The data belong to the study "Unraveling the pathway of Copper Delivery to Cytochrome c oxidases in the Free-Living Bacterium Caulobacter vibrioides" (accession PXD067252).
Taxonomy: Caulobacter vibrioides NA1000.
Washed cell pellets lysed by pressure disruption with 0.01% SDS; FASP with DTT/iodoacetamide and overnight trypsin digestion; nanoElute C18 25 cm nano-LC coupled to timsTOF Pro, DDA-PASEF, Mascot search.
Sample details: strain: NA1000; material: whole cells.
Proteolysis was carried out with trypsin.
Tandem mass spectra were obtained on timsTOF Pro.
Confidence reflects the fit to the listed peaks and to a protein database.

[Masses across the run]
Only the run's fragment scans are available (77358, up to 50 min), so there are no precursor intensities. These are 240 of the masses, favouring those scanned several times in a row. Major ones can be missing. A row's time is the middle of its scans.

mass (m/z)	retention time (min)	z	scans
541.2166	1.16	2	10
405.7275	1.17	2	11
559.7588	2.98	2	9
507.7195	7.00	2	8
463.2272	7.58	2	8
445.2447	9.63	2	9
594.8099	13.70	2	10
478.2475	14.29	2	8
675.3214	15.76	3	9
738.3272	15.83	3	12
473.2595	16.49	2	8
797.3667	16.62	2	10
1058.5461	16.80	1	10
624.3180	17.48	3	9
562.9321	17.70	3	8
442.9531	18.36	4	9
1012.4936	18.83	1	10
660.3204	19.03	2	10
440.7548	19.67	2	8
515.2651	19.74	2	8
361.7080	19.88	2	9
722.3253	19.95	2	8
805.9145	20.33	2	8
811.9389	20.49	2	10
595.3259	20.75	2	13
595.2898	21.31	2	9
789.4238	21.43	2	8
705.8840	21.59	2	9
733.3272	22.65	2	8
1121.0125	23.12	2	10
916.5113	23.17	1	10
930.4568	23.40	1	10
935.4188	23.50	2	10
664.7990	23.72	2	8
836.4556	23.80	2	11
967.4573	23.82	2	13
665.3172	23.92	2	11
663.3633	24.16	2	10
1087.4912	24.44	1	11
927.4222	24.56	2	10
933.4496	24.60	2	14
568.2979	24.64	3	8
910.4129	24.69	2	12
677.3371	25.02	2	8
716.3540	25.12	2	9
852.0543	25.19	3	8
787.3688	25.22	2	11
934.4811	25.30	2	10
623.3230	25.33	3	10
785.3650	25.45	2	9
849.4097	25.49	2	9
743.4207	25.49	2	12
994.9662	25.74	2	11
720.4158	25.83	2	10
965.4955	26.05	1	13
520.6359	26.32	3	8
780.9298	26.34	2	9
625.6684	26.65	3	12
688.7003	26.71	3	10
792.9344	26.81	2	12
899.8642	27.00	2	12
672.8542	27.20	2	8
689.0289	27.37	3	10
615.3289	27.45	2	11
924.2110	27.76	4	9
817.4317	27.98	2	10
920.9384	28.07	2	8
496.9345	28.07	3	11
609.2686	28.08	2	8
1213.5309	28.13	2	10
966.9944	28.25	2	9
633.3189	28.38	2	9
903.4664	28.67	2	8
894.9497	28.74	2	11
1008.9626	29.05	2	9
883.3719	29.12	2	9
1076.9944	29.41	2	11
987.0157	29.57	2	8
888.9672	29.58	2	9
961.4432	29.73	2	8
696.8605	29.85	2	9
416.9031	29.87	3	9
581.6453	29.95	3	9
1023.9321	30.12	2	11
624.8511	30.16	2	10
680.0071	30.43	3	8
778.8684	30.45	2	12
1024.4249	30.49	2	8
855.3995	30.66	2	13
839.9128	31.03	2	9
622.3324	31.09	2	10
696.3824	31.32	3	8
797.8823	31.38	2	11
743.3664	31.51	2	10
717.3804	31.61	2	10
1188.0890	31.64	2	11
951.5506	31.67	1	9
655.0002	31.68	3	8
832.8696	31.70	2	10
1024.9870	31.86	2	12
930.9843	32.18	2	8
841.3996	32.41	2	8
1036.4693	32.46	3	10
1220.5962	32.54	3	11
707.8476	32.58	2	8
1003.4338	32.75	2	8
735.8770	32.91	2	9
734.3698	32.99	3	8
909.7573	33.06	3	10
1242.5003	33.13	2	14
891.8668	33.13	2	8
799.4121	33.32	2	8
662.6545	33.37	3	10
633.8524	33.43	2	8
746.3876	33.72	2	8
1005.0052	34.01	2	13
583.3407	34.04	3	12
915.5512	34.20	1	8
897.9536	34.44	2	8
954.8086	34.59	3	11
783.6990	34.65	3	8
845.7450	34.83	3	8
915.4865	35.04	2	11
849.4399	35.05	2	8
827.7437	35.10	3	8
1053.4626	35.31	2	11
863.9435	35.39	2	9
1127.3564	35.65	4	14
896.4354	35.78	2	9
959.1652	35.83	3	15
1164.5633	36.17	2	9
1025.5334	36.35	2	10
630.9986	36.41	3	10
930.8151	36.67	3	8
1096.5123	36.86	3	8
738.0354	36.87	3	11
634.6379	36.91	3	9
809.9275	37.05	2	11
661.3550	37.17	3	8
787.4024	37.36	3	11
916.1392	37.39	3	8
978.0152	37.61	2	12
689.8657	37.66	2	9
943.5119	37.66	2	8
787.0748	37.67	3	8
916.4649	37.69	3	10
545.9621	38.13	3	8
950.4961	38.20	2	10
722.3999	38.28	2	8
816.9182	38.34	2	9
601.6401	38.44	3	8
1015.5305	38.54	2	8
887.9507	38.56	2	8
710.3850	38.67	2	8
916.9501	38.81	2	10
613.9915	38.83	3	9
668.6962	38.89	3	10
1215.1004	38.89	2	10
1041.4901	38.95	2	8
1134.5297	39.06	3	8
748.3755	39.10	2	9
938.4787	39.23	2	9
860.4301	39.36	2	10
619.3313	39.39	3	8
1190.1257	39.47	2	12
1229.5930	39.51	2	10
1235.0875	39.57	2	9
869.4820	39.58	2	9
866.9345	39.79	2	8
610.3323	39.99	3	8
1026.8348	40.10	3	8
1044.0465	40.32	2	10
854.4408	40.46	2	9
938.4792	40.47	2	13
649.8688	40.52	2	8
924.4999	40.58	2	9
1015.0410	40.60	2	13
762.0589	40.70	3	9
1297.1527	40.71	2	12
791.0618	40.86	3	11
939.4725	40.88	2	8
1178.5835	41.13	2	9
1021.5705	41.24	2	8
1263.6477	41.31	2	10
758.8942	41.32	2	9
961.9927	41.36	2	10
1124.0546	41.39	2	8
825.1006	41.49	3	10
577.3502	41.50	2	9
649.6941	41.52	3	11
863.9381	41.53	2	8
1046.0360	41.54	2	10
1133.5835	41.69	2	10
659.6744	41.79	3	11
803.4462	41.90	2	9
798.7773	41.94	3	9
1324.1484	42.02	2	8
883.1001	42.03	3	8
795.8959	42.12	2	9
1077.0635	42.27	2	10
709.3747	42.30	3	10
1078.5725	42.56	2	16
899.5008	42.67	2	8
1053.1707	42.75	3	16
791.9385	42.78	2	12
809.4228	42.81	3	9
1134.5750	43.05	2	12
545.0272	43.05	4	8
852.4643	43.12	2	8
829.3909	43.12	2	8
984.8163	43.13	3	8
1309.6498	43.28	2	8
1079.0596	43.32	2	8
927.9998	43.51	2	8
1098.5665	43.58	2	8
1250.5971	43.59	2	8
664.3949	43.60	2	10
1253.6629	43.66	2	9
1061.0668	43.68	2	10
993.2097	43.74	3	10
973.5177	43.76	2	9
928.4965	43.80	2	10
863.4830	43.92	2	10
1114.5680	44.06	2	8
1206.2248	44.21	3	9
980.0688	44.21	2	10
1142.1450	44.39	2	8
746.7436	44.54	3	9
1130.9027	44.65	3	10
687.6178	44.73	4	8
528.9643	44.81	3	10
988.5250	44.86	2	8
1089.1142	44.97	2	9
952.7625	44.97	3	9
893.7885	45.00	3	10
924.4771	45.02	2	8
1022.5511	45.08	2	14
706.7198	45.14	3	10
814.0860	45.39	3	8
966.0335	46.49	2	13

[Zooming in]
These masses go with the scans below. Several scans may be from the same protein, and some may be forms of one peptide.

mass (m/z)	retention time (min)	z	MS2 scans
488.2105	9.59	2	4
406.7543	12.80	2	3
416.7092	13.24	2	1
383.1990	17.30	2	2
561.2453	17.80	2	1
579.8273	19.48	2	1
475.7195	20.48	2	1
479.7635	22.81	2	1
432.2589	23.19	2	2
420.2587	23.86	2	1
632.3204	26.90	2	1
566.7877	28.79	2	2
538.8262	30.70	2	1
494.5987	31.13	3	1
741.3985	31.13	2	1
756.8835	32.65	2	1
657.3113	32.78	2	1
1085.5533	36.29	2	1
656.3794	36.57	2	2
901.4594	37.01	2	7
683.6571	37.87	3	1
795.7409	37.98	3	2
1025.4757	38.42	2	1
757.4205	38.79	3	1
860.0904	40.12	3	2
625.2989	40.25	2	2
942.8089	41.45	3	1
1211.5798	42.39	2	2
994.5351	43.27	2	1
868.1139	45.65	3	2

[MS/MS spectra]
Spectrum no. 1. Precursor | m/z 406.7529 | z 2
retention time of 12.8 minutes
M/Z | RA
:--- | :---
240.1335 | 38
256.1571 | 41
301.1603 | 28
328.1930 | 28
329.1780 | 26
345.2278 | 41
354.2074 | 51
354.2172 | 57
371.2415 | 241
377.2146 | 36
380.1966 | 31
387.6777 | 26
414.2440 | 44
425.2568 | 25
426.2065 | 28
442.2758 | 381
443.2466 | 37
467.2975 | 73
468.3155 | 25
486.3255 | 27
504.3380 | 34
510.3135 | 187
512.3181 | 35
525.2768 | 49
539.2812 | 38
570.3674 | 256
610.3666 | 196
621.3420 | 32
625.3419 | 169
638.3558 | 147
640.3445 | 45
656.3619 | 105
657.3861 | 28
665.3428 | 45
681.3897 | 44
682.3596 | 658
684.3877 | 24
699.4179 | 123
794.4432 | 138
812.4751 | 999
Best match: IEKPVAR - 0.98
From: Chaperone protein dnaK (CCNA_01543, A0A0H3C6X4)
Annotated peaks: 328.1930 y3-NH3; 345.2278 y3; 354.2074 b3-NH3; 425.2568 y4-NH3; 442.2758 y4; 570.3674 y5; 699.4179 y6

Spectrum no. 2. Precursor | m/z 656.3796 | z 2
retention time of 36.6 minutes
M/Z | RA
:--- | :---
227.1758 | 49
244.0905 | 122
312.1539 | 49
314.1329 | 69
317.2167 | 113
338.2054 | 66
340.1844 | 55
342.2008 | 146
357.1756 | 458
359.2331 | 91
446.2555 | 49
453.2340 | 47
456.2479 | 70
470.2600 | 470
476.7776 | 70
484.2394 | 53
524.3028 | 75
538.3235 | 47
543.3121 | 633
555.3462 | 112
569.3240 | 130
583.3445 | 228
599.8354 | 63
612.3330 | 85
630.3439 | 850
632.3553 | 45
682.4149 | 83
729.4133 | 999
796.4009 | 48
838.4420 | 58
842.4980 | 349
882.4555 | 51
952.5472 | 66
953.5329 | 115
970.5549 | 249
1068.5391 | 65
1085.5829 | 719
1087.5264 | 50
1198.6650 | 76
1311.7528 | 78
Best match: IIDQLVSPELGK - 0.99
From: Chaperone protein dnaK (CCNA_01543, A0A0H3C6X4)
Annotated peaks: 227.1758 b2; 244.0905 int(DQ); 314.1329 int(SPE); 317.2167 y3; 340.1844 int(PEL); 342.2008 b3; 357.1756 int(IDQ); 446.2555 y4; 453.2340 b4-NH3; 456.2479 int(DQLV); 470.2600 b4; 476.7776 y9-H2O++; 543.3121 y5; 555.3462 a5; 583.3445 b5; 599.8354 y11++; 612.3330 y6-H2O; 630.3439 y6; 682.4149 b6; 729.4133 y7; 842.4980 y8; 952.5472 y9-H2O; 953.5329 y9-NH3; 970.5549 y9; 1085.5829 y10; 1198.6650 y11; 1311.7528 precursor

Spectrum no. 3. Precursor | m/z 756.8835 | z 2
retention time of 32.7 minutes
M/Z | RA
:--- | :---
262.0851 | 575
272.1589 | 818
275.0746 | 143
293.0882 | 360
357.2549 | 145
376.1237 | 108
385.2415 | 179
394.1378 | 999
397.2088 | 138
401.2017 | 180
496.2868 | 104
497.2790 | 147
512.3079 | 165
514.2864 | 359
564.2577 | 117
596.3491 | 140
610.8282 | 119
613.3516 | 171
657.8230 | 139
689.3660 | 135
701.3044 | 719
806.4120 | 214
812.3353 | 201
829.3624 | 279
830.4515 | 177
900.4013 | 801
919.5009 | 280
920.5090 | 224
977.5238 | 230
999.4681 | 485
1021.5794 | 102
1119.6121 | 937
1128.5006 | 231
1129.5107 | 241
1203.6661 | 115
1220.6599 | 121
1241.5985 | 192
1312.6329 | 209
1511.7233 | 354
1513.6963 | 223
Best match: TVALEVAQHGITC[Carbamidomethyl]N - 0.90
From: D-xylose 1-dehydrogenase (CCNA_03495, A0A0H3CDF4)
Annotated peaks: 262.0851 int(TC[Carbamidomethyl]); 272.1589 b3; 293.0882 y2; 376.1237 y3-H2O; 385.2415 b4; 394.1378 y3; 514.2864 b5; 610.8282 b12++; 613.3516 b6; 701.3044 y6; 812.3353 y7-NH3; 829.3624 y7; 900.4013 y8; 999.4681 y9; 1119.6121 b11; 1128.5006 y10; 1129.5107 y10 M+1; 1220.6599 b12; 1241.5985 y11; 1312.6329 y12

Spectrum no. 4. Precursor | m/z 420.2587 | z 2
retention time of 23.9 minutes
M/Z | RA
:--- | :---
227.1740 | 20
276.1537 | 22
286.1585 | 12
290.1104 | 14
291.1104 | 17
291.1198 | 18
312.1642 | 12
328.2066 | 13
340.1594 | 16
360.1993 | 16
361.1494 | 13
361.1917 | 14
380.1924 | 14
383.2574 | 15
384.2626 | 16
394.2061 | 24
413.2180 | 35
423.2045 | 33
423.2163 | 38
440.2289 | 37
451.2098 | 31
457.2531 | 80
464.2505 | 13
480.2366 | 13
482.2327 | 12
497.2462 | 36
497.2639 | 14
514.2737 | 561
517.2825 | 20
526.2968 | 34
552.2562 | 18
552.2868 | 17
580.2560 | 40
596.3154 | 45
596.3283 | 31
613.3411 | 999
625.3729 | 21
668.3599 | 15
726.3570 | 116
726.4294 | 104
Best match: LIVGPNAR - 0.99
From: Bactofilin B BacB (bacB, A0A0H3CDZ6)
Annotated peaks: 227.1740 b2; 340.1594 int(GPNA); 360.1993 y3; 440.2289 y4-NH3; 457.2531 y4; 497.2462 y5-NH3; 514.2737 y5; 596.3154 y6-NH3; 613.3411 y6; 726.4294 y7

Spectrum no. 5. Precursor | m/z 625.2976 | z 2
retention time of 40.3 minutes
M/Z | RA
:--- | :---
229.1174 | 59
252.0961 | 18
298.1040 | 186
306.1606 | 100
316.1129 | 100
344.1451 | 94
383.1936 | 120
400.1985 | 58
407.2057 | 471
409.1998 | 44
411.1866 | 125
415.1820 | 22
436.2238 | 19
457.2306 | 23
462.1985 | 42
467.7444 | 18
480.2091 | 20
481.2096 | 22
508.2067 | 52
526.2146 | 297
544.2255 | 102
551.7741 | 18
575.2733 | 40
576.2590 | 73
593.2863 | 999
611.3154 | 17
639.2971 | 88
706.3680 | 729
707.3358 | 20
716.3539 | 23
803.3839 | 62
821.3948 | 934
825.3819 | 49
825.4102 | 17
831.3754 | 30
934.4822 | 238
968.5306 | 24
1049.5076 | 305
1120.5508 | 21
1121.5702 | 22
Best match: EADLDLWTMR - 0.99
From: Chaperone protein dnaK (CCNA_01543, A0A0H3C6X4)
Annotated peaks: 229.1174 int(DL); 298.1040 b3-H2O; 306.1606 y2; 316.1129 b3; 344.1451 int(DLD); 407.2057 y3; 411.1866 b4-H2O; 415.1820 int(ADLD); 457.2306 int(DLDL); 467.7444 y7++; 526.2146 b5-H2O; 544.2255 b5; 551.7741 y9-H2O++; 575.2733 y4-H2O; 576.2590 y4-NH3; 593.2863 y4; 639.2971 b6-H2O; 706.3680 y5; 803.3839 y6-H2O; 821.3948 y6; 825.3819 b7-H2O; 934.4822 y7; 1049.5076 y8; 1120.5508 y9

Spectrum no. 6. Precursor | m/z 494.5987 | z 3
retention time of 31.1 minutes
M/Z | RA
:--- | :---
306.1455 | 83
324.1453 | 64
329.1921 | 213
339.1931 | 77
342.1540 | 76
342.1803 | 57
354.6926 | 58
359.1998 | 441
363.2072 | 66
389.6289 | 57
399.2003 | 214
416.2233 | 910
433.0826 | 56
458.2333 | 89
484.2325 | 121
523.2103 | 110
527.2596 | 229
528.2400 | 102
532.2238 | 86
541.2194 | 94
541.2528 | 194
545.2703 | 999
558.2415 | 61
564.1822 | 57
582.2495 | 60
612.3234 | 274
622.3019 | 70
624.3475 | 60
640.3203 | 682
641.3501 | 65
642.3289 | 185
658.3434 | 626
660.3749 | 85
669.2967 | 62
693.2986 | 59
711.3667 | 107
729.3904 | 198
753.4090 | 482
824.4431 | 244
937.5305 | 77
Best match: FGHAAGVIALEGPSR - 0.99
From: DUF484 domain-containing protein (CCNA_00350, A0A0H3C6L2)
Annotated peaks: 324.1453 b3-H2O; 342.1540 b3; 342.1803 y3-NH3; 359.1998 y3; 399.2003 y4-NH3; 416.2233 y4; 484.2325 b5; 527.2596 y5-H2O; 528.2400 y5-NH3; 541.2528 b6; 545.2703 y5; 612.3234 a7; 622.3019 b7-H2O; 640.3203 b7; 658.3434 y6; 711.3667 y7-H2O; 729.3904 y7; 753.4090 b8; 824.4431 b9; 937.5305 b10

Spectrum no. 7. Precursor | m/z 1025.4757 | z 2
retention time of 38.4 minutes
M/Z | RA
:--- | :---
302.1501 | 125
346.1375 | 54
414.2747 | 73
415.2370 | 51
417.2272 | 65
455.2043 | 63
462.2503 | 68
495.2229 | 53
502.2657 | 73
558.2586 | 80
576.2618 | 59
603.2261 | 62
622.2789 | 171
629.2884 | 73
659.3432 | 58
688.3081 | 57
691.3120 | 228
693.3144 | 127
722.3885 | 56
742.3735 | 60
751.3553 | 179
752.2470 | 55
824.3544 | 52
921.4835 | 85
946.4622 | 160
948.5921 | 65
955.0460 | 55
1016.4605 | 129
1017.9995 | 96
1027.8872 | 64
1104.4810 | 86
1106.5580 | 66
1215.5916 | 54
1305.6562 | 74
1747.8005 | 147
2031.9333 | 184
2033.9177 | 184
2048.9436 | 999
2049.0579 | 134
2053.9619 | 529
Best match: MAVISN[Deamidated]DGSIDPVGAC[Carbamidomethyl]VGMR - 0.75 / MAVISNDGSIDPVGAC[Carbamidomethyl]VGMR isolated at M+1 - 0.05 / something unlisted - 0.20
A deamidated peptide is hard to tell from a heavier isotope of the unmodified one.
From: Transcription termination/antitermination protein NusA (nusA, A0A0H3C3M7), if the peptide is right
Annotated peaks (first sequence): 302.1501 b3; 415.2370 b4; 462.2503 y4; 502.2657 b5; 622.2789 y5; 693.3144 y6; 946.4622 y9; 1016.4605 precursor-H2O++; 1104.4810 b11

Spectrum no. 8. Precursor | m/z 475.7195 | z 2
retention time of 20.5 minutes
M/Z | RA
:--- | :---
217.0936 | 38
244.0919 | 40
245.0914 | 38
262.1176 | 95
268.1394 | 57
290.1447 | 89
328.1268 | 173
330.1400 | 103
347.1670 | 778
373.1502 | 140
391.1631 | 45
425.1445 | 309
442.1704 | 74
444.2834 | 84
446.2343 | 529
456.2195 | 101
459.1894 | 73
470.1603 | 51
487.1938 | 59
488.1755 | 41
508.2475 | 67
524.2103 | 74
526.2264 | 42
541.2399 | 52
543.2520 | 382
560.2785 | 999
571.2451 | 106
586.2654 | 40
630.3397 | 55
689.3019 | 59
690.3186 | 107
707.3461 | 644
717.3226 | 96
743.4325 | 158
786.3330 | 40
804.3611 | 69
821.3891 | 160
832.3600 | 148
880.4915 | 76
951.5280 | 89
Best match: ENFNVGDR - 0.99
From: Transcription termination/antitermination protein NusA (nusA, A0A0H3C3M7)
Annotated peaks: 244.0919 b2; 262.1176 int(NF); 290.1447 y2; 330.1400 y3-NH3; 347.1670 y3; 373.1502 b3-H2O; 391.1631 b3; 446.2343 y4; 487.1938 b4-H2O; 488.1755 b4-NH3; 543.2520 y5-NH3; 560.2785 y5; 586.2654 b5-H2O; 690.3186 y6-NH3; 707.3461 y6; 804.3611 y7-NH3; 821.3891 y7

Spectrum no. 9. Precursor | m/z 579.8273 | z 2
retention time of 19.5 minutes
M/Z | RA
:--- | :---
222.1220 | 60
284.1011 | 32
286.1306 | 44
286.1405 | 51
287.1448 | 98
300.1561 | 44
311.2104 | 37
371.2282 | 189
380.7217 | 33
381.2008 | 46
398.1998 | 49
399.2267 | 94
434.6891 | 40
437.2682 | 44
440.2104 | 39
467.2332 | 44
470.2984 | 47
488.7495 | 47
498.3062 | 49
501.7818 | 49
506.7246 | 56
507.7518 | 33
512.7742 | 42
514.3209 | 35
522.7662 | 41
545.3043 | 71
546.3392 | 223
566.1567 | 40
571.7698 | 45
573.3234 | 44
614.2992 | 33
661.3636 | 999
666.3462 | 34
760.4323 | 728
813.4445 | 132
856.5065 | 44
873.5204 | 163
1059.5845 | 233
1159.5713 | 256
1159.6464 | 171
Best match: VGEIVN[Deamidated]GSVKR - 0.99
From: Transcription termination/antitermination protein NusA (nusA, A0A0H3C3M7)
Annotated peaks: 286.1405 b3; 300.1561 int(GEI); 371.2282 a4; 380.7217 y7++; 399.2267 b4; 437.2682 y8++; 501.7818 y9++; 546.3392 y5; 661.3636 y6; 760.4323 y7; 873.5204 y8; 1059.5845 y10

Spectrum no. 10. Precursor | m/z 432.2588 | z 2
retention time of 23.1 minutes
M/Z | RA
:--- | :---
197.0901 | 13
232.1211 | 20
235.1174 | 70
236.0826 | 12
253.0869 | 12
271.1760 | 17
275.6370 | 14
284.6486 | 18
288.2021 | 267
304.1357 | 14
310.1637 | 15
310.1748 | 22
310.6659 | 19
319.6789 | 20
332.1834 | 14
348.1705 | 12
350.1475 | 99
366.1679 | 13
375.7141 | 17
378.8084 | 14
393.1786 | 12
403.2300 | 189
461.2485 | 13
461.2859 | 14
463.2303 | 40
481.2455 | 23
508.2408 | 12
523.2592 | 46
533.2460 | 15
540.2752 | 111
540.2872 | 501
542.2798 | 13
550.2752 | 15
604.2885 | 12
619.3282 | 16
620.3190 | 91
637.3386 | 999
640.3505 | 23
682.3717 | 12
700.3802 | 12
Best match: LLPHDLR - 0.99
From: Glucose-6-phosphate 1-dehydrogenase (zwf, A0A0H3C940)
Annotated peaks: 235.1174 int(PH); 271.1760 y2-NH3; 288.2021 y2; 350.1475 int(PHD); 375.7141 y6++; 403.2300 y3; 461.2859 b4; 463.2303 int(LPHD); 523.2592 y4-NH3; 540.2872 y4; 619.3282 y5-H2O; 620.3190 y5-NH3; 637.3386 y5

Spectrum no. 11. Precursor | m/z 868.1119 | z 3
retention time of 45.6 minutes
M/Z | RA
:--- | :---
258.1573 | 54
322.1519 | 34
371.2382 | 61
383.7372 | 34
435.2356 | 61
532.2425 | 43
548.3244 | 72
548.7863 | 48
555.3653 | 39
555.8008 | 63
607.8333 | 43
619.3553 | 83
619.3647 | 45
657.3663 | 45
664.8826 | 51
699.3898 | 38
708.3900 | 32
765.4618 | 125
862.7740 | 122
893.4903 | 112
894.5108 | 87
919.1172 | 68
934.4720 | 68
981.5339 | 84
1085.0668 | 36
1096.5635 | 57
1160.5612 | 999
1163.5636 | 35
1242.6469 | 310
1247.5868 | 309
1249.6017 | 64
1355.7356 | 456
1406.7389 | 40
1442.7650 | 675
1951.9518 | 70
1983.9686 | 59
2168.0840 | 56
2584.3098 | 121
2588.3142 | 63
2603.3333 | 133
Best match: VREPGILESFNLSPEDAEALIM[Oxidation]R - 0.99
From: Transcription termination/antitermination protein NusA (nusA, A0A0H3C3M7)
Annotated peaks: 258.1573 y2-CH4SO; 322.1519 y2; 371.2382 y3-CH4SO; 435.2356 y3; 548.3244 y4; 555.3653 y5-CH4SO; 555.8008 b10-H2O++; 619.3553 y5; 765.4618 b7; 894.5108 b8; 934.4720 y8; 981.5339 b9; 1096.5635 y10-CH4SO; 1160.5612 y10; 1242.6469 b11; 1247.5868 y11; 1355.7356 b12; 1442.7650 b13; 1983.9686 b18; 2168.0840 b20

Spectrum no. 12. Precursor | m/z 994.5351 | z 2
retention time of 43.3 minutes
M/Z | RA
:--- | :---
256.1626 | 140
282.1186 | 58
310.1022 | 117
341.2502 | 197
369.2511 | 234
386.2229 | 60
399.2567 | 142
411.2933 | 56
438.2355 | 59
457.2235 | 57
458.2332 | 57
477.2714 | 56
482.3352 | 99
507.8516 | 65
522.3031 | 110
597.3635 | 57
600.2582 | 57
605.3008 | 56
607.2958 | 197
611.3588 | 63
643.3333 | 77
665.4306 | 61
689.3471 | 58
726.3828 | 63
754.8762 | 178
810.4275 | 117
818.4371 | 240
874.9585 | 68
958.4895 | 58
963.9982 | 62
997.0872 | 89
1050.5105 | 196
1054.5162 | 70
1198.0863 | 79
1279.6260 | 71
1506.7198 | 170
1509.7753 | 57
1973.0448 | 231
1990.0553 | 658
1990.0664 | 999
Best match: IAALIEVLDGNHGYALYR - 0.90
From: Chaperone protein dnaK (CCNA_01543, A0A0H3C6X4)
Annotated peaks: 256.1626 b3; 369.2511 b4; 482.3352 b5; 522.3031 y4; 689.3471 y12++; 810.4275 y14++; 1050.5105 y9; 1506.7198 y13

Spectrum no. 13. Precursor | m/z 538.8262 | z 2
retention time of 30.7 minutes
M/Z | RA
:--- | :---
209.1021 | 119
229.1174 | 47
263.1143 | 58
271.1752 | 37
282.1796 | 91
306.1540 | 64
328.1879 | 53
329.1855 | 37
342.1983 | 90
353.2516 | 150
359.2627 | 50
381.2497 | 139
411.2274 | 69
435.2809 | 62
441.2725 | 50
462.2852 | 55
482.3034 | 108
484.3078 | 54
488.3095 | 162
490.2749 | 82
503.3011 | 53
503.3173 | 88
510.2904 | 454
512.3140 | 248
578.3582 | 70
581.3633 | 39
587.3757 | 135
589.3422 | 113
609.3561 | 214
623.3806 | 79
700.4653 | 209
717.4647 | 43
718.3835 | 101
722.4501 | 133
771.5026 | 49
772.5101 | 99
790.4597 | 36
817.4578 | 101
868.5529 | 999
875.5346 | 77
Best match: LRFATEVIK - 0.90
From: NADH:flavin oxidoreductase, old yellow enzyme family (CCNA_01879, A0A0H3C9B7)
Annotated peaks: 359.2627 y3; 488.3095 y4; 589.3422 b5; 718.3835 b6; 817.4578 b7

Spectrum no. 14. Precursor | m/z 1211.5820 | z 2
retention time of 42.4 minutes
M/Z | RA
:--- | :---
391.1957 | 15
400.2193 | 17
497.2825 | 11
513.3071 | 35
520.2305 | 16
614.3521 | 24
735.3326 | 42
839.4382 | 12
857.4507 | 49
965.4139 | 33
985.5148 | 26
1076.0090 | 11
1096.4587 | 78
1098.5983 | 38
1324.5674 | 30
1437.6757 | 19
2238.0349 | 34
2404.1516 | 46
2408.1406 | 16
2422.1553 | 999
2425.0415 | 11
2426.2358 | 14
Best match: LASQLTGWQIDIMTESQESER - 0.99
From: Transcription termination/antitermination protein NusA (nusA, A0A0H3C3M7)
Annotated peaks: 391.1957 y3; 400.2193 b4; 513.3071 b5; 520.2305 y4; 614.3521 b6; 735.3326 y6; 839.4382 b8-H2O; 857.4507 b8; 965.4139 y8; 985.5148 b9; 1076.0090 y18++; 1096.4587 y9; 1098.5983 b10; 1324.5674 y11; 1437.6757 y12; 2238.0349 y19; 2422.1553 precursor

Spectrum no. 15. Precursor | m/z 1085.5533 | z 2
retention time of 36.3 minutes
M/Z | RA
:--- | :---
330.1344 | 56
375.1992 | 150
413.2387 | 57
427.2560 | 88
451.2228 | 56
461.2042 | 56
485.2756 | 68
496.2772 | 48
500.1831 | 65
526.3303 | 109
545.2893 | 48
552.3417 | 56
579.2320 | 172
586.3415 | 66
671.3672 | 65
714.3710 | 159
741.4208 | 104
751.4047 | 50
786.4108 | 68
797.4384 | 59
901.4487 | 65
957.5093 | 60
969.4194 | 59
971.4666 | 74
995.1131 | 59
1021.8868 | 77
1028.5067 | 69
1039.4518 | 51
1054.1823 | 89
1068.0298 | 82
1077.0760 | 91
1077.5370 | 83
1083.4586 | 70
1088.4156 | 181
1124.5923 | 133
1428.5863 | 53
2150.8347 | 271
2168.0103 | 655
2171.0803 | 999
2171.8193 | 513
Best match: IDVVVNTASGSVGADAPEIAER - 0.90
From: Diacylglycerol kinase related protein (CCNA_03670, A0A0H3CCS9)
Annotated peaks: 375.1992 y3; 427.2560 b4; 526.3303 b5; 714.3710 y6; 741.4208 b7; 971.4666 y9; 1028.5067 y10; 1124.5923 b12-H2O

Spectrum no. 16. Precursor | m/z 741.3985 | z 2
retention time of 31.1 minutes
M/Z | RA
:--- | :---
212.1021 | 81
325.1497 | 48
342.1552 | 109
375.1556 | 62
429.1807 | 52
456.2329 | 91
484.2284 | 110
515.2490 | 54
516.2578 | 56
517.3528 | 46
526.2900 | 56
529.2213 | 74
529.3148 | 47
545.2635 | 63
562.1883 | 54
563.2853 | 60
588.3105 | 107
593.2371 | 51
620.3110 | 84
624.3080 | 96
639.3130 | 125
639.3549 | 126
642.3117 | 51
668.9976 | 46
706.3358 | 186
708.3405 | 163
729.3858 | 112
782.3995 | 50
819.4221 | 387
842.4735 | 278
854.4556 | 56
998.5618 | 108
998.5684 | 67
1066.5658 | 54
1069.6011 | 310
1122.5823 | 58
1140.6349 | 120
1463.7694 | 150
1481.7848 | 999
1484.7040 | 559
The same neutral mass as scan 6, in a different charge state and at about the same time. Shared peaks include that scan's b3, b5, y5 and y7.
Best match: FGHAAGVIALEGPSR - 0.99
From: DUF484 domain-containing protein (CCNA_00350, A0A0H3C6L2)
Annotated peaks: 342.1552 b3; 456.2329 a5; 484.2284 b5; 526.2900 y11-H2O++; 545.2635 y5; 639.3549 y13++; 729.3858 y7; 842.4735 y8; 998.5618 y10; 1066.5658 b11; 1069.6011 y11; 1140.6349 y12; 1481.7848 precursor

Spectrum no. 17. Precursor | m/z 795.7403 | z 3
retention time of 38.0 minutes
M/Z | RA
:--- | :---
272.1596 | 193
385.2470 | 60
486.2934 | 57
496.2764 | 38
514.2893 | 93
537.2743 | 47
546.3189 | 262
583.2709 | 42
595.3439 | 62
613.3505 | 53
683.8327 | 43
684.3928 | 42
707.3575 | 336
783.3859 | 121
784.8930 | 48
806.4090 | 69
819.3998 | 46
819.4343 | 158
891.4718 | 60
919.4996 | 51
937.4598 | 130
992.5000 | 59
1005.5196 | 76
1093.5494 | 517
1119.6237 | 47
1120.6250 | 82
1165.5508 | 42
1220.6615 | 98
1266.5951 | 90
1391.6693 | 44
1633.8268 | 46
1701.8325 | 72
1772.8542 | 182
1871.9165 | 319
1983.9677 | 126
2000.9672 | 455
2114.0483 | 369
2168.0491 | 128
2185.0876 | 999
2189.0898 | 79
Against scan 3, the neutral mass is about 872.45 Da heavier. Shared peaks include scan 3's b3, b4, b5, b6, b11 and b12. Shifted by that mass: scan 3's y2 to 1165.5508 (y10 here), y3 to 1266.5951 (y11 here), y7 to 1701.8325 (y15 here), y8 to 1772.8542 (y16 here), y9 to 1871.9165 (y17 here).
Best match: TVALEVAQHGITC[Carbamidomethyl]NAIC[Carbamidomethyl]PGFVK - 0.99
From: D-xylose 1-dehydrogenase (CCNA_03495, A0A0H3CDF4)
Annotated peaks: 272.1596 b3; 385.2470 b4; 486.2934 a5; 496.2764 b5-H2O; 514.2893 b5; 583.2709 y10++; 595.3439 b6-H2O; 613.3505 b6; 684.3928 b7; 707.3575 y6; 783.3859 b15++; 891.4718 y8; 1005.5196 y9; 1119.6237 b11; 1165.5508 y10; 1220.6615 b12; 1266.5951 y11; 1701.8325 y15; 1772.8542 y16; 1871.9165 y17; 1983.9677 y18-NH3; 2000.9672 y18; 2114.0483 y19; 2168.0491 y20-NH3; 2185.0876 y20

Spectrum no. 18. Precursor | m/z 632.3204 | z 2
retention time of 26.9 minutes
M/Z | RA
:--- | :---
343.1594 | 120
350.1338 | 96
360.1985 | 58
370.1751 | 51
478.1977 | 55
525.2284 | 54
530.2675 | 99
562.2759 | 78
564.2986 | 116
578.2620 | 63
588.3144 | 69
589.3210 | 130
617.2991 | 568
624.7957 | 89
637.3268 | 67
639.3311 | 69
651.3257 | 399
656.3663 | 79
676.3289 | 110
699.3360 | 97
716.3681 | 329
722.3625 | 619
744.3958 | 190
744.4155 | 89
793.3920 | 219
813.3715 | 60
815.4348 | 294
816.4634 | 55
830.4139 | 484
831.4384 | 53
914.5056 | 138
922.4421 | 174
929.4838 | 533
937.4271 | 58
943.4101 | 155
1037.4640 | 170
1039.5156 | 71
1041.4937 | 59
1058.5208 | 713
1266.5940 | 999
Best match: GQ[Deamidated]YVAGVVEGGAR - 0.80 / something unlisted - 0.20
From: Glucose-6-phosphate 1-dehydrogenase (zwf, A0A0H3C940), if the peptide is right
Annotated peaks: 350.1338 b3; 360.1985 y4; 588.3144 y6; 676.3289 b7; 744.3958 y8; 815.4348 y9; 914.5056 y10

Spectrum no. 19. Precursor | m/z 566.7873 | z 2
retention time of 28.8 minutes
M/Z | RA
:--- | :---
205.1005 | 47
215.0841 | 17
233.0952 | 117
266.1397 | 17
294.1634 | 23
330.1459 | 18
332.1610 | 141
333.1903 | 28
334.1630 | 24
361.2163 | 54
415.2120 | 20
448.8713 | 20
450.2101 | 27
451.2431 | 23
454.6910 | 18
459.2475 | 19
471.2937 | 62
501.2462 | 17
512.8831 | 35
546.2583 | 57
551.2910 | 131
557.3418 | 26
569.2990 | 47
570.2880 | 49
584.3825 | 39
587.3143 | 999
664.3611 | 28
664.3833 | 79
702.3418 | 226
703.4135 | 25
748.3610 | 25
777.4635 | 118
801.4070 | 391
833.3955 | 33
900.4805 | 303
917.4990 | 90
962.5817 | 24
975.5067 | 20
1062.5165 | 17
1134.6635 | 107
Best match: TMVVDPESVR - 0.99
From: DUF484 domain-containing protein (CCNA_00350, A0A0H3C6L2)
Annotated peaks: 205.1005 a2; 215.0841 b2-H2O; 233.0952 b2; 294.1634 y5++; 332.1610 b3; 361.2163 y3; 546.2583 b5; 569.2990 y5-H2O; 570.2880 y5-NH3; 587.3143 y5; 702.3418 y6; 801.4070 y7; 900.4805 y8

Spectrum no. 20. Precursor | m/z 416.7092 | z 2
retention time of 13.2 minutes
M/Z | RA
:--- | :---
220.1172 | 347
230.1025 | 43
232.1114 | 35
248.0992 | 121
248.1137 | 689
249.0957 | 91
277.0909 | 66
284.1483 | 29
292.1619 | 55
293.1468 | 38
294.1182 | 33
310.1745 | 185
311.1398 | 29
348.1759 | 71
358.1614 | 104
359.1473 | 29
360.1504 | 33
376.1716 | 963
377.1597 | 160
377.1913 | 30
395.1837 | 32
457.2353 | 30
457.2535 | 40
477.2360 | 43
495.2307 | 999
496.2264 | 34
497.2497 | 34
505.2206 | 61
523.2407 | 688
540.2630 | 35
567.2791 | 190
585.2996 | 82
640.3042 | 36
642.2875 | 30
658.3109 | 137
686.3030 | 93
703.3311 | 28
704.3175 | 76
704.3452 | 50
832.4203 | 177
Best match: not identified

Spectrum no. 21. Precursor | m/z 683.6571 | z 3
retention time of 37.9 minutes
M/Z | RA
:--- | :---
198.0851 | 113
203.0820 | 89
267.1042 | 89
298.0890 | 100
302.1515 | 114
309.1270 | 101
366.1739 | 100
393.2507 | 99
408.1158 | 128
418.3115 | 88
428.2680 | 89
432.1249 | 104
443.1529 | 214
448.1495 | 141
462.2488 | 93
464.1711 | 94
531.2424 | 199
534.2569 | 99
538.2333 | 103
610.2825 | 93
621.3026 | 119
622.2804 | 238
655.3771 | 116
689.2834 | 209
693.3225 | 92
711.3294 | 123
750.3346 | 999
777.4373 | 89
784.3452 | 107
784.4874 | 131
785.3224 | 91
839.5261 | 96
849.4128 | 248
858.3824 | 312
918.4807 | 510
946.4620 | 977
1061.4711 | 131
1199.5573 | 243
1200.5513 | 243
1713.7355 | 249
Best match: MAVISNDGSIDPVGAC[Carbamidomethyl]VGMR - 0.90
From: Transcription termination/antitermination protein NusA (nusA, A0A0H3C3M7)
Annotated peaks: 203.0820 b2; 302.1515 b3; 462.2488 y4; 531.2424 y10++; 622.2804 y5; 693.3225 y6; 750.3346 y7; 849.4128 y8; 858.3824 b9-NH3; 946.4620 y9; 1061.4711 y10; 1200.5513 b12

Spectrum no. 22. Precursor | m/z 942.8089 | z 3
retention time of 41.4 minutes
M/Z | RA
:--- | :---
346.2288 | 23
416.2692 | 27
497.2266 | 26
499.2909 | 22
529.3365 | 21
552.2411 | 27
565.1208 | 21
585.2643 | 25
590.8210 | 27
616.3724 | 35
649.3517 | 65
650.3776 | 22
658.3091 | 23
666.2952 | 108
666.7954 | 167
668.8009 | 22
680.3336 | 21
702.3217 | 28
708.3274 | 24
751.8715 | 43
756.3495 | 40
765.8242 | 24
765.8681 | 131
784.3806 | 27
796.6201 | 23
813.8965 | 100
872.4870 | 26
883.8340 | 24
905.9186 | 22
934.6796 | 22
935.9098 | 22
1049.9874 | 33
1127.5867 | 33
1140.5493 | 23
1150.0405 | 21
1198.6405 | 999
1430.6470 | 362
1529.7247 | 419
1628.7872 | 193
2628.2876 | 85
Best match: VVMDEEDERVEVVVPDEQLSLAIGR - 0.90
From: Transcription termination/antitermination protein NusA (nusA, A0A0H3C3M7)
Annotated peaks: 416.2692 y4; 529.3365 y5; 552.2411 b9++; 590.8210 y11-H2O++; 616.3724 y6; 649.3517 y12++; 666.2952 b11++; 666.7954 b11++ M+1; 756.3495 b13-H2O++; 1140.5493 b20-H2O++; 1198.6405 y11; 1430.6470 b12; 1529.7247 b13; 1628.7872 b14; 2628.2876 y23

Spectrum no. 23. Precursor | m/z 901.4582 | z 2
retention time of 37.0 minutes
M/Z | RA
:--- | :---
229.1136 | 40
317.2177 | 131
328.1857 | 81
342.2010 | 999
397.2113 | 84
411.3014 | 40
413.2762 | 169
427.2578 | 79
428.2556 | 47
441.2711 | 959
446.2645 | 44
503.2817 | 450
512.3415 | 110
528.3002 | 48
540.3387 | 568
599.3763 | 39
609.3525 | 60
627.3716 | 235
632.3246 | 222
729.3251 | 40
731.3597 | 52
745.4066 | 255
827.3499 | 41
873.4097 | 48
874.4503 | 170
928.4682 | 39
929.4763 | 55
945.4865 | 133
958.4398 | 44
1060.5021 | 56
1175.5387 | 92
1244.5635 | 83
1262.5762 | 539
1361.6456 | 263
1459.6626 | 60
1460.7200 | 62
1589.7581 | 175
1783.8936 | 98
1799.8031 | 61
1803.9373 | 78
Best match: VIEVVSDDAELEGEIGK - 0.99
From: Transcription termination/antitermination protein NusA (nusA, A0A0H3C3M7)
Annotated peaks: 317.2177 y3; 328.1857 int(EVV); 342.2010 b3; 413.2762 a4; 428.2556 y4-H2O; 441.2711 b4; 446.2645 y4; 503.2817 y5; 512.3415 a5; 540.3387 b5; 599.3763 a6; 609.3525 b6-H2O; 627.3716 b6; 632.3246 y6; 745.4066 y7; 874.4503 y8; 928.4682 b9; 945.4865 y9; 1060.5021 y10; 1175.5387 y11; 1244.5635 y12-H2O; 1262.5762 y12; 1361.6456 y13; 1460.7200 y14; 1589.7581 y15

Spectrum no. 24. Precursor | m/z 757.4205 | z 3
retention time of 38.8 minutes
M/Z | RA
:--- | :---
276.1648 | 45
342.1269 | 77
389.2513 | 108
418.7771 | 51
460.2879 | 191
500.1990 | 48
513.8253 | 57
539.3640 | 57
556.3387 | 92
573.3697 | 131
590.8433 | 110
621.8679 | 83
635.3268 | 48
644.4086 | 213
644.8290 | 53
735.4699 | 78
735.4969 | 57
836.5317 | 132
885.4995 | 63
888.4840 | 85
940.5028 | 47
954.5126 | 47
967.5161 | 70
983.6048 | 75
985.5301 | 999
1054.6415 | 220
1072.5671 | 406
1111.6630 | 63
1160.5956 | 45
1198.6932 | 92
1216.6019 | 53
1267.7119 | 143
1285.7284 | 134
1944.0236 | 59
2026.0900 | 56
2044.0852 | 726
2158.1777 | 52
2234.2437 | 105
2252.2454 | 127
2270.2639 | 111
Best match: IIVGRPVTFAGSSPDEALALTR - 0.99
From: Chaperone protein dnaK (CCNA_01543, A0A0H3C6X4)
Annotated peaks: 276.1648 y2; 342.1269 int(PDE); 389.2513 y3; 418.7771 b8++; 460.2879 y4; 539.3640 b5; 556.3387 b11++; 573.3697 y5; 590.8433 b12-H2O++; 635.3268 y13-H2O++; 644.4086 y6; 735.4969 b7; 836.5317 b8; 888.4840 y8; 967.5161 y9-H2O; 983.6048 b9; 985.5301 y9; 1054.6415 b10; 1072.5671 y10; 1111.6630 b11; 1198.6932 b12; 1216.6019 y12; 1267.7119 b13-H2O; 1285.7284 b13; 2026.0900 y20-H2O; 2044.0852 y20; 2270.2639 precursor

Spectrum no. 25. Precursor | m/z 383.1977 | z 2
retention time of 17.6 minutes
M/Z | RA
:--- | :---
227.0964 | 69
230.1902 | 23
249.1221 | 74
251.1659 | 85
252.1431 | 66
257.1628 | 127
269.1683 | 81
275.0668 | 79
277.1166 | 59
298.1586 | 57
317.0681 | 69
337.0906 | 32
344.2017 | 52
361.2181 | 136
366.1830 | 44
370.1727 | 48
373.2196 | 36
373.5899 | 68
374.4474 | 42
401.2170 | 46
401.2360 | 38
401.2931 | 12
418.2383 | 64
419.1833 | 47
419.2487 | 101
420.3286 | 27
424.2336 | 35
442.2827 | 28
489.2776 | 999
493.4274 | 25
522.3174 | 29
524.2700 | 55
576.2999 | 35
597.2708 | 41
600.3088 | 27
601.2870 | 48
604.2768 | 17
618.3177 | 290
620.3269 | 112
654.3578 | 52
Best match: FEAGSVR - 0.99
From: Chaperone protein dnaK (CCNA_01543, A0A0H3C6X4)
Annotated peaks: 249.1221 a2; 257.1628 y2-NH3; 277.1166 b2; 361.2181 y3; 401.2170 y4-NH3; 418.2383 y4; 489.2776 y5; 600.3088 y6-H2O; 601.2870 y6-NH3; 618.3177 y6

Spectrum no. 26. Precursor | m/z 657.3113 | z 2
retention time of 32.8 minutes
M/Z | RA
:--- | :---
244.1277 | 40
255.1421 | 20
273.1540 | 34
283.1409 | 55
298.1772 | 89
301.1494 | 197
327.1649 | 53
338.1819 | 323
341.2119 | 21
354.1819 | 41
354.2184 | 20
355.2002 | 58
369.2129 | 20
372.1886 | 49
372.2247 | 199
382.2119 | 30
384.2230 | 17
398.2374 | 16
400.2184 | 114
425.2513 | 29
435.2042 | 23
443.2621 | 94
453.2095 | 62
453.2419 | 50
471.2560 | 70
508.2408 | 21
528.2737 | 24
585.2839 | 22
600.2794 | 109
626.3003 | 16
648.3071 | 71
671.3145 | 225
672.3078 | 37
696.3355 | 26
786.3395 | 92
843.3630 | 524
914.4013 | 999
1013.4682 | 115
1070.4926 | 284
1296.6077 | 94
Best match: SGVGVAGDAFDYR - 0.99
From: Chaperone protein dnaK (CCNA_01543, A0A0H3C6X4)
Annotated peaks: 244.1277 b3; 273.1540 a4; 283.1409 b4-H2O; 301.1494 b4; 338.1819 y2; 372.2247 a5; 382.2119 b5-H2O; 400.2184 b5; 443.2621 a6; 453.2095 y3; 453.2419 b6-H2O; 471.2560 b6; 528.2737 b7; 585.2839 y11++; 600.2794 y4; 648.3071 precursor-H2O++; 671.3145 y5; 696.3355 b9-H2O; 786.3395 y6; 843.3630 y7; 914.4013 y8; 1013.4682 y9; 1070.4926 y10

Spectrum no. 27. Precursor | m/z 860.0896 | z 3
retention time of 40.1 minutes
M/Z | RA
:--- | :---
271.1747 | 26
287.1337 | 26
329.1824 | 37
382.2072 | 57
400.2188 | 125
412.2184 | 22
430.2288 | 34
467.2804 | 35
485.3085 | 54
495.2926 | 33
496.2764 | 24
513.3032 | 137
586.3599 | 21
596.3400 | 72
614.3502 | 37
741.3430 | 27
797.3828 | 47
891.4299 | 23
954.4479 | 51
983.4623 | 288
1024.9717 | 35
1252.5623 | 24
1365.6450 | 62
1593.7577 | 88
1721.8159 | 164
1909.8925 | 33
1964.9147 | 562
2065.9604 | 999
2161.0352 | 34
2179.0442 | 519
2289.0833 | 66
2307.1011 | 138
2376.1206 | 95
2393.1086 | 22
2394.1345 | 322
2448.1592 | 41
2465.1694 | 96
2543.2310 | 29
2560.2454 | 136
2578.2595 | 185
Relative to scan 14, this peptide measures about 156.10 Da heavier. Shared peaks include scan 14's b4, b5 and b6. Moved by the same mass: scan 14's y6 to 891.4299 (y7 here), y9 to 1252.5623 (y10 here), y12 to 1593.7577 (y13 here), y19 to 2394.1345 (y20 here).
Best match: LASQLTGWQIDIMTESQESERR - 0.99
From: Transcription termination/antitermination protein NusA (nusA, A0A0H3C3M7)
Annotated peaks: 287.1337 int(ASQ); 329.1824 int(SQL); 382.2072 b4-H2O; 400.2188 b4; 430.2288 int(SQLT); 485.3085 a5; 495.2926 b5-H2O; 496.2764 b5-NH3; 513.3032 b5; 586.3599 a6; 596.3400 b6-H2O; 614.3502 b6; 797.3828 y13++; 891.4299 y7; 954.4479 y15++; 1024.9717 y17-NH3++; 1252.5623 y10; 1365.6450 y11; 1593.7577 y13; 1721.8159 y14; 1964.9147 y16; 2065.9604 y17; 2161.0352 y18-H2O; 2179.0442 y18; 2289.0833 y19-H2O; 2307.1011 y19; 2376.1206 y20-H2O; 2394.1345 y20; 2448.1592 y21-NH3; 2465.1694 y21; 2578.2595 precursor

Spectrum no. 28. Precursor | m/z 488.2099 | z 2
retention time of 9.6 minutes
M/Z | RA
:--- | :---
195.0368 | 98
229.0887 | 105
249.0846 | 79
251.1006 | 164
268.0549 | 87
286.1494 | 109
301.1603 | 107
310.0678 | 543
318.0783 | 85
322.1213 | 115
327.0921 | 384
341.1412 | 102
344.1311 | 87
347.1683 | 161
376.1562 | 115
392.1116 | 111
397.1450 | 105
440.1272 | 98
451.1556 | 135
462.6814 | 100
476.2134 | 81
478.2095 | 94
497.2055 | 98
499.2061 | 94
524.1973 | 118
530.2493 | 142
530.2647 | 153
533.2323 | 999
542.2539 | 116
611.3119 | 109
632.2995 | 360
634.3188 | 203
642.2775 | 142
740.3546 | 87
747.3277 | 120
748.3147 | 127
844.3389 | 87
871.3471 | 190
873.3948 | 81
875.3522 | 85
Best match: NNDVGEN[Deamidated]GR - 0.90
From: Glucose-6-phosphate 1-dehydrogenase (zwf, A0A0H3C940)
Annotated peaks: 327.0921 b3-NH3; 347.1683 y3; 476.2134 y4; 533.2323 y5; 632.2995 y6; 747.3277 y7; 844.3389 y8-NH3

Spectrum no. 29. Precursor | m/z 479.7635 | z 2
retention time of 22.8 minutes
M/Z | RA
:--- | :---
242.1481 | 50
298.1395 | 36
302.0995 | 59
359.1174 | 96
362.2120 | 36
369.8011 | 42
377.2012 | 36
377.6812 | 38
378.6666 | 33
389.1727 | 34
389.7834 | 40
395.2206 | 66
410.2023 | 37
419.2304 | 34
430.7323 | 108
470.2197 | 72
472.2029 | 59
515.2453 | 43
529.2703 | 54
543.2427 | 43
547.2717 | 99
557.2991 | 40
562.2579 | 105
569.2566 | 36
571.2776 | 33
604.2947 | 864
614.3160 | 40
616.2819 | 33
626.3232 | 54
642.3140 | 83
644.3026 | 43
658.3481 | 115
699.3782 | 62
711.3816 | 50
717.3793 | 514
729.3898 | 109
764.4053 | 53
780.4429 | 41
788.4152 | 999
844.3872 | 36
Best match: AVALGEGDVK - 0.80 / something unlisted - 0.20
From: Transcription termination/antitermination protein NusA (nusA, A0A0H3C3M7), if the peptide is right
Annotated peaks: 242.1481 b3; 302.0995 int(EGD); 359.1174 int(GEGD); 547.2717 y5; 604.2947 y6; 717.3793 y7; 788.4152 y8

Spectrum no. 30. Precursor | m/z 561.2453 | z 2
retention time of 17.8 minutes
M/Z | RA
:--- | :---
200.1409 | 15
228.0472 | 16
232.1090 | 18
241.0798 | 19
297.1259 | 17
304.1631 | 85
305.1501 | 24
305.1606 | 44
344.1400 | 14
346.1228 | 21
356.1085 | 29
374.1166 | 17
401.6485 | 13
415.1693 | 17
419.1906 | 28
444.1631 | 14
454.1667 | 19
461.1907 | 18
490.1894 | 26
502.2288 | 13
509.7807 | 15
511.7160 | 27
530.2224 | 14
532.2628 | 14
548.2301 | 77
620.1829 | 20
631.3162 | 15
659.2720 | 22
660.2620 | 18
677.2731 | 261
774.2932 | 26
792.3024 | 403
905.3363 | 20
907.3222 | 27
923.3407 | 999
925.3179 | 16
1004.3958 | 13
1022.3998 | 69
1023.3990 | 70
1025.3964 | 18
Best match: VVMDEEDER - 0.99
From: Transcription termination/antitermination protein NusA (nusA, A0A0H3C3M7)
Annotated peaks: 304.1631 y2; 356.1085 int(DEE-H2O); 374.1166 int(DEE); 419.1906 y3; 511.7160 y8++; 530.2224 y4-H2O; 548.2301 y4; 659.2720 y5-H2O; 677.2731 y5; 774.2932 y6-H2O; 792.3024 y6; 905.3363 y7-H2O; 923.3407 y7; 1004.3958 y8-H2O; 1022.3998 y8; 1023.3990 y8 M+1

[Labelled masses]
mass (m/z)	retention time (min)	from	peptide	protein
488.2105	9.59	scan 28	NNDVGEN[Deamidated]GR	zwf
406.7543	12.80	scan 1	IEKPVAR	Chaperone protein dnaK (A0A0H3C6X4)
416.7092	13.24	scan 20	unknown	-
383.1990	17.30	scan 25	FEAGSVR	Chaperone protein dnaK (A0A0H3C6X4)
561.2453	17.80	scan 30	VVMDEEDER	nusA
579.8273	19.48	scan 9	VGEIVN[Deamidated]GSVKR	nusA
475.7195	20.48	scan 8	ENFNVGDR	nusA
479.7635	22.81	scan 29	AVALGEGDVK (uncertain)	nusA, if the peptide is right
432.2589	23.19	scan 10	LLPHDLR	zwf
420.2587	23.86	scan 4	LIVGPNAR	bacB
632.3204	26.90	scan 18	GQ[Deamidated]YVAGVVEGGAR (uncertain)	zwf, if the peptide is right
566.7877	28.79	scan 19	TMVVDPESVR	DUF484 domain-containing protein (A0A0H3C6L2)
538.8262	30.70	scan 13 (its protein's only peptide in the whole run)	LRFATEVIK	NADH:flavin oxidoreductase, old yellow enzyme family (A0A0H3C9B7) (rests on one peptide)
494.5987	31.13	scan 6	FGHAAGVIALEGPSR	DUF484 domain-containing protein (A0A0H3C6L2)
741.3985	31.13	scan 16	FGHAAGVIALEGPSR	DUF484 domain-containing protein (A0A0H3C6L2)
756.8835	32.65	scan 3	TVALEVAQHGITC[Carbamidomethyl]N	D-xylose 1-dehydrogenase (A0A0H3CDF4)
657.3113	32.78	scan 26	SGVGVAGDAFDYR	Chaperone protein dnaK (A0A0H3C6X4)
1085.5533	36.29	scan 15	IDVVVNTASGSVGADAPEIAER	Diacylglycerol kinase related protein (A0A0H3CCS9)
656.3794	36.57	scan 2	IIDQLVSPELGK	Chaperone protein dnaK (A0A0H3C6X4)
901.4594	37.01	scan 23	VIEVVSDDAELEGEIGK	nusA
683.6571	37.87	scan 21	MAVISNDGSIDPVGAC[Carbamidomethyl]VGMR	nusA
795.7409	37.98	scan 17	TVALEVAQHGITC[Carbamidomethyl]NAIC[Carbamidomethyl]PGFVK	D-xylose 1-dehydrogenase (A0A0H3CDF4)
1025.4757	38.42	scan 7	MAVISN[Deamidated]DGSIDPVGAC[Carbamidomethyl]VGMR (uncertain)	nusA, if the peptide is right
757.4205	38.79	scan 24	IIVGRPVTFAGSSPDEALALTR	Chaperone protein dnaK (A0A0H3C6X4)
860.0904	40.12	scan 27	LASQLTGWQIDIMTESQESERR	nusA
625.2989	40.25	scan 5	EADLDLWTMR	Chaperone protein dnaK (A0A0H3C6X4)
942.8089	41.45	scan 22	VVMDEEDERVEVVVPDEQLSLAIGR	nusA
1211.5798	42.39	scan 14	LASQLTGWQIDIMTESQESER	nusA
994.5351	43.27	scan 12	IAALIEVLDGNHGYALYR	Chaperone protein dnaK (A0A0H3C6X4)
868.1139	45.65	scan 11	VREPGILESFNLSPEDAEALIM[Oxidation]R	nusA

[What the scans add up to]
- Scans 1, 2, 5, 12, 24, 25 and 26: 7 peptides of Chaperone protein dnaK (CCNA_01543, A0A0H3C6X4). These scans cover residues 141-162, 231-255, 307-324, 343-356 and 435-444 of its 446 residues.
- Scans 3 and 17: 2 peptides of D-xylose 1-dehydrogenase (CCNA_03495, A0A0H3CDF4). These scans cover residues 173-194 of its 265 residues.
- Scans 6, 16 and 19: 2 peptides of DUF484 domain-containing protein (CCNA_00350, A0A0H3C6L2). These scans cover residues 10-19 and 115-129 of its 226 residues.
- Scans 8, 9, 11, 14, 21, 22, 23, 27 and 30: 9 peptides of Transcription termination/antitermination protein NusA (nusA, A0A0H3C3M7). These scans cover residues 68-84, 144-154, 180-187, 245-264, 305-329, 336-357 and 488-510 of its 548 residues. Scans 7 and 29 may belong here too.
- Scans 10 and 28: 2 peptides of Glucose-6-phosphate 1-dehydrogenase (zwf, A0A0H3C940). These scans cover residues 4-12 and 41-47 of its 487 residues. Scan 18 may belong here too.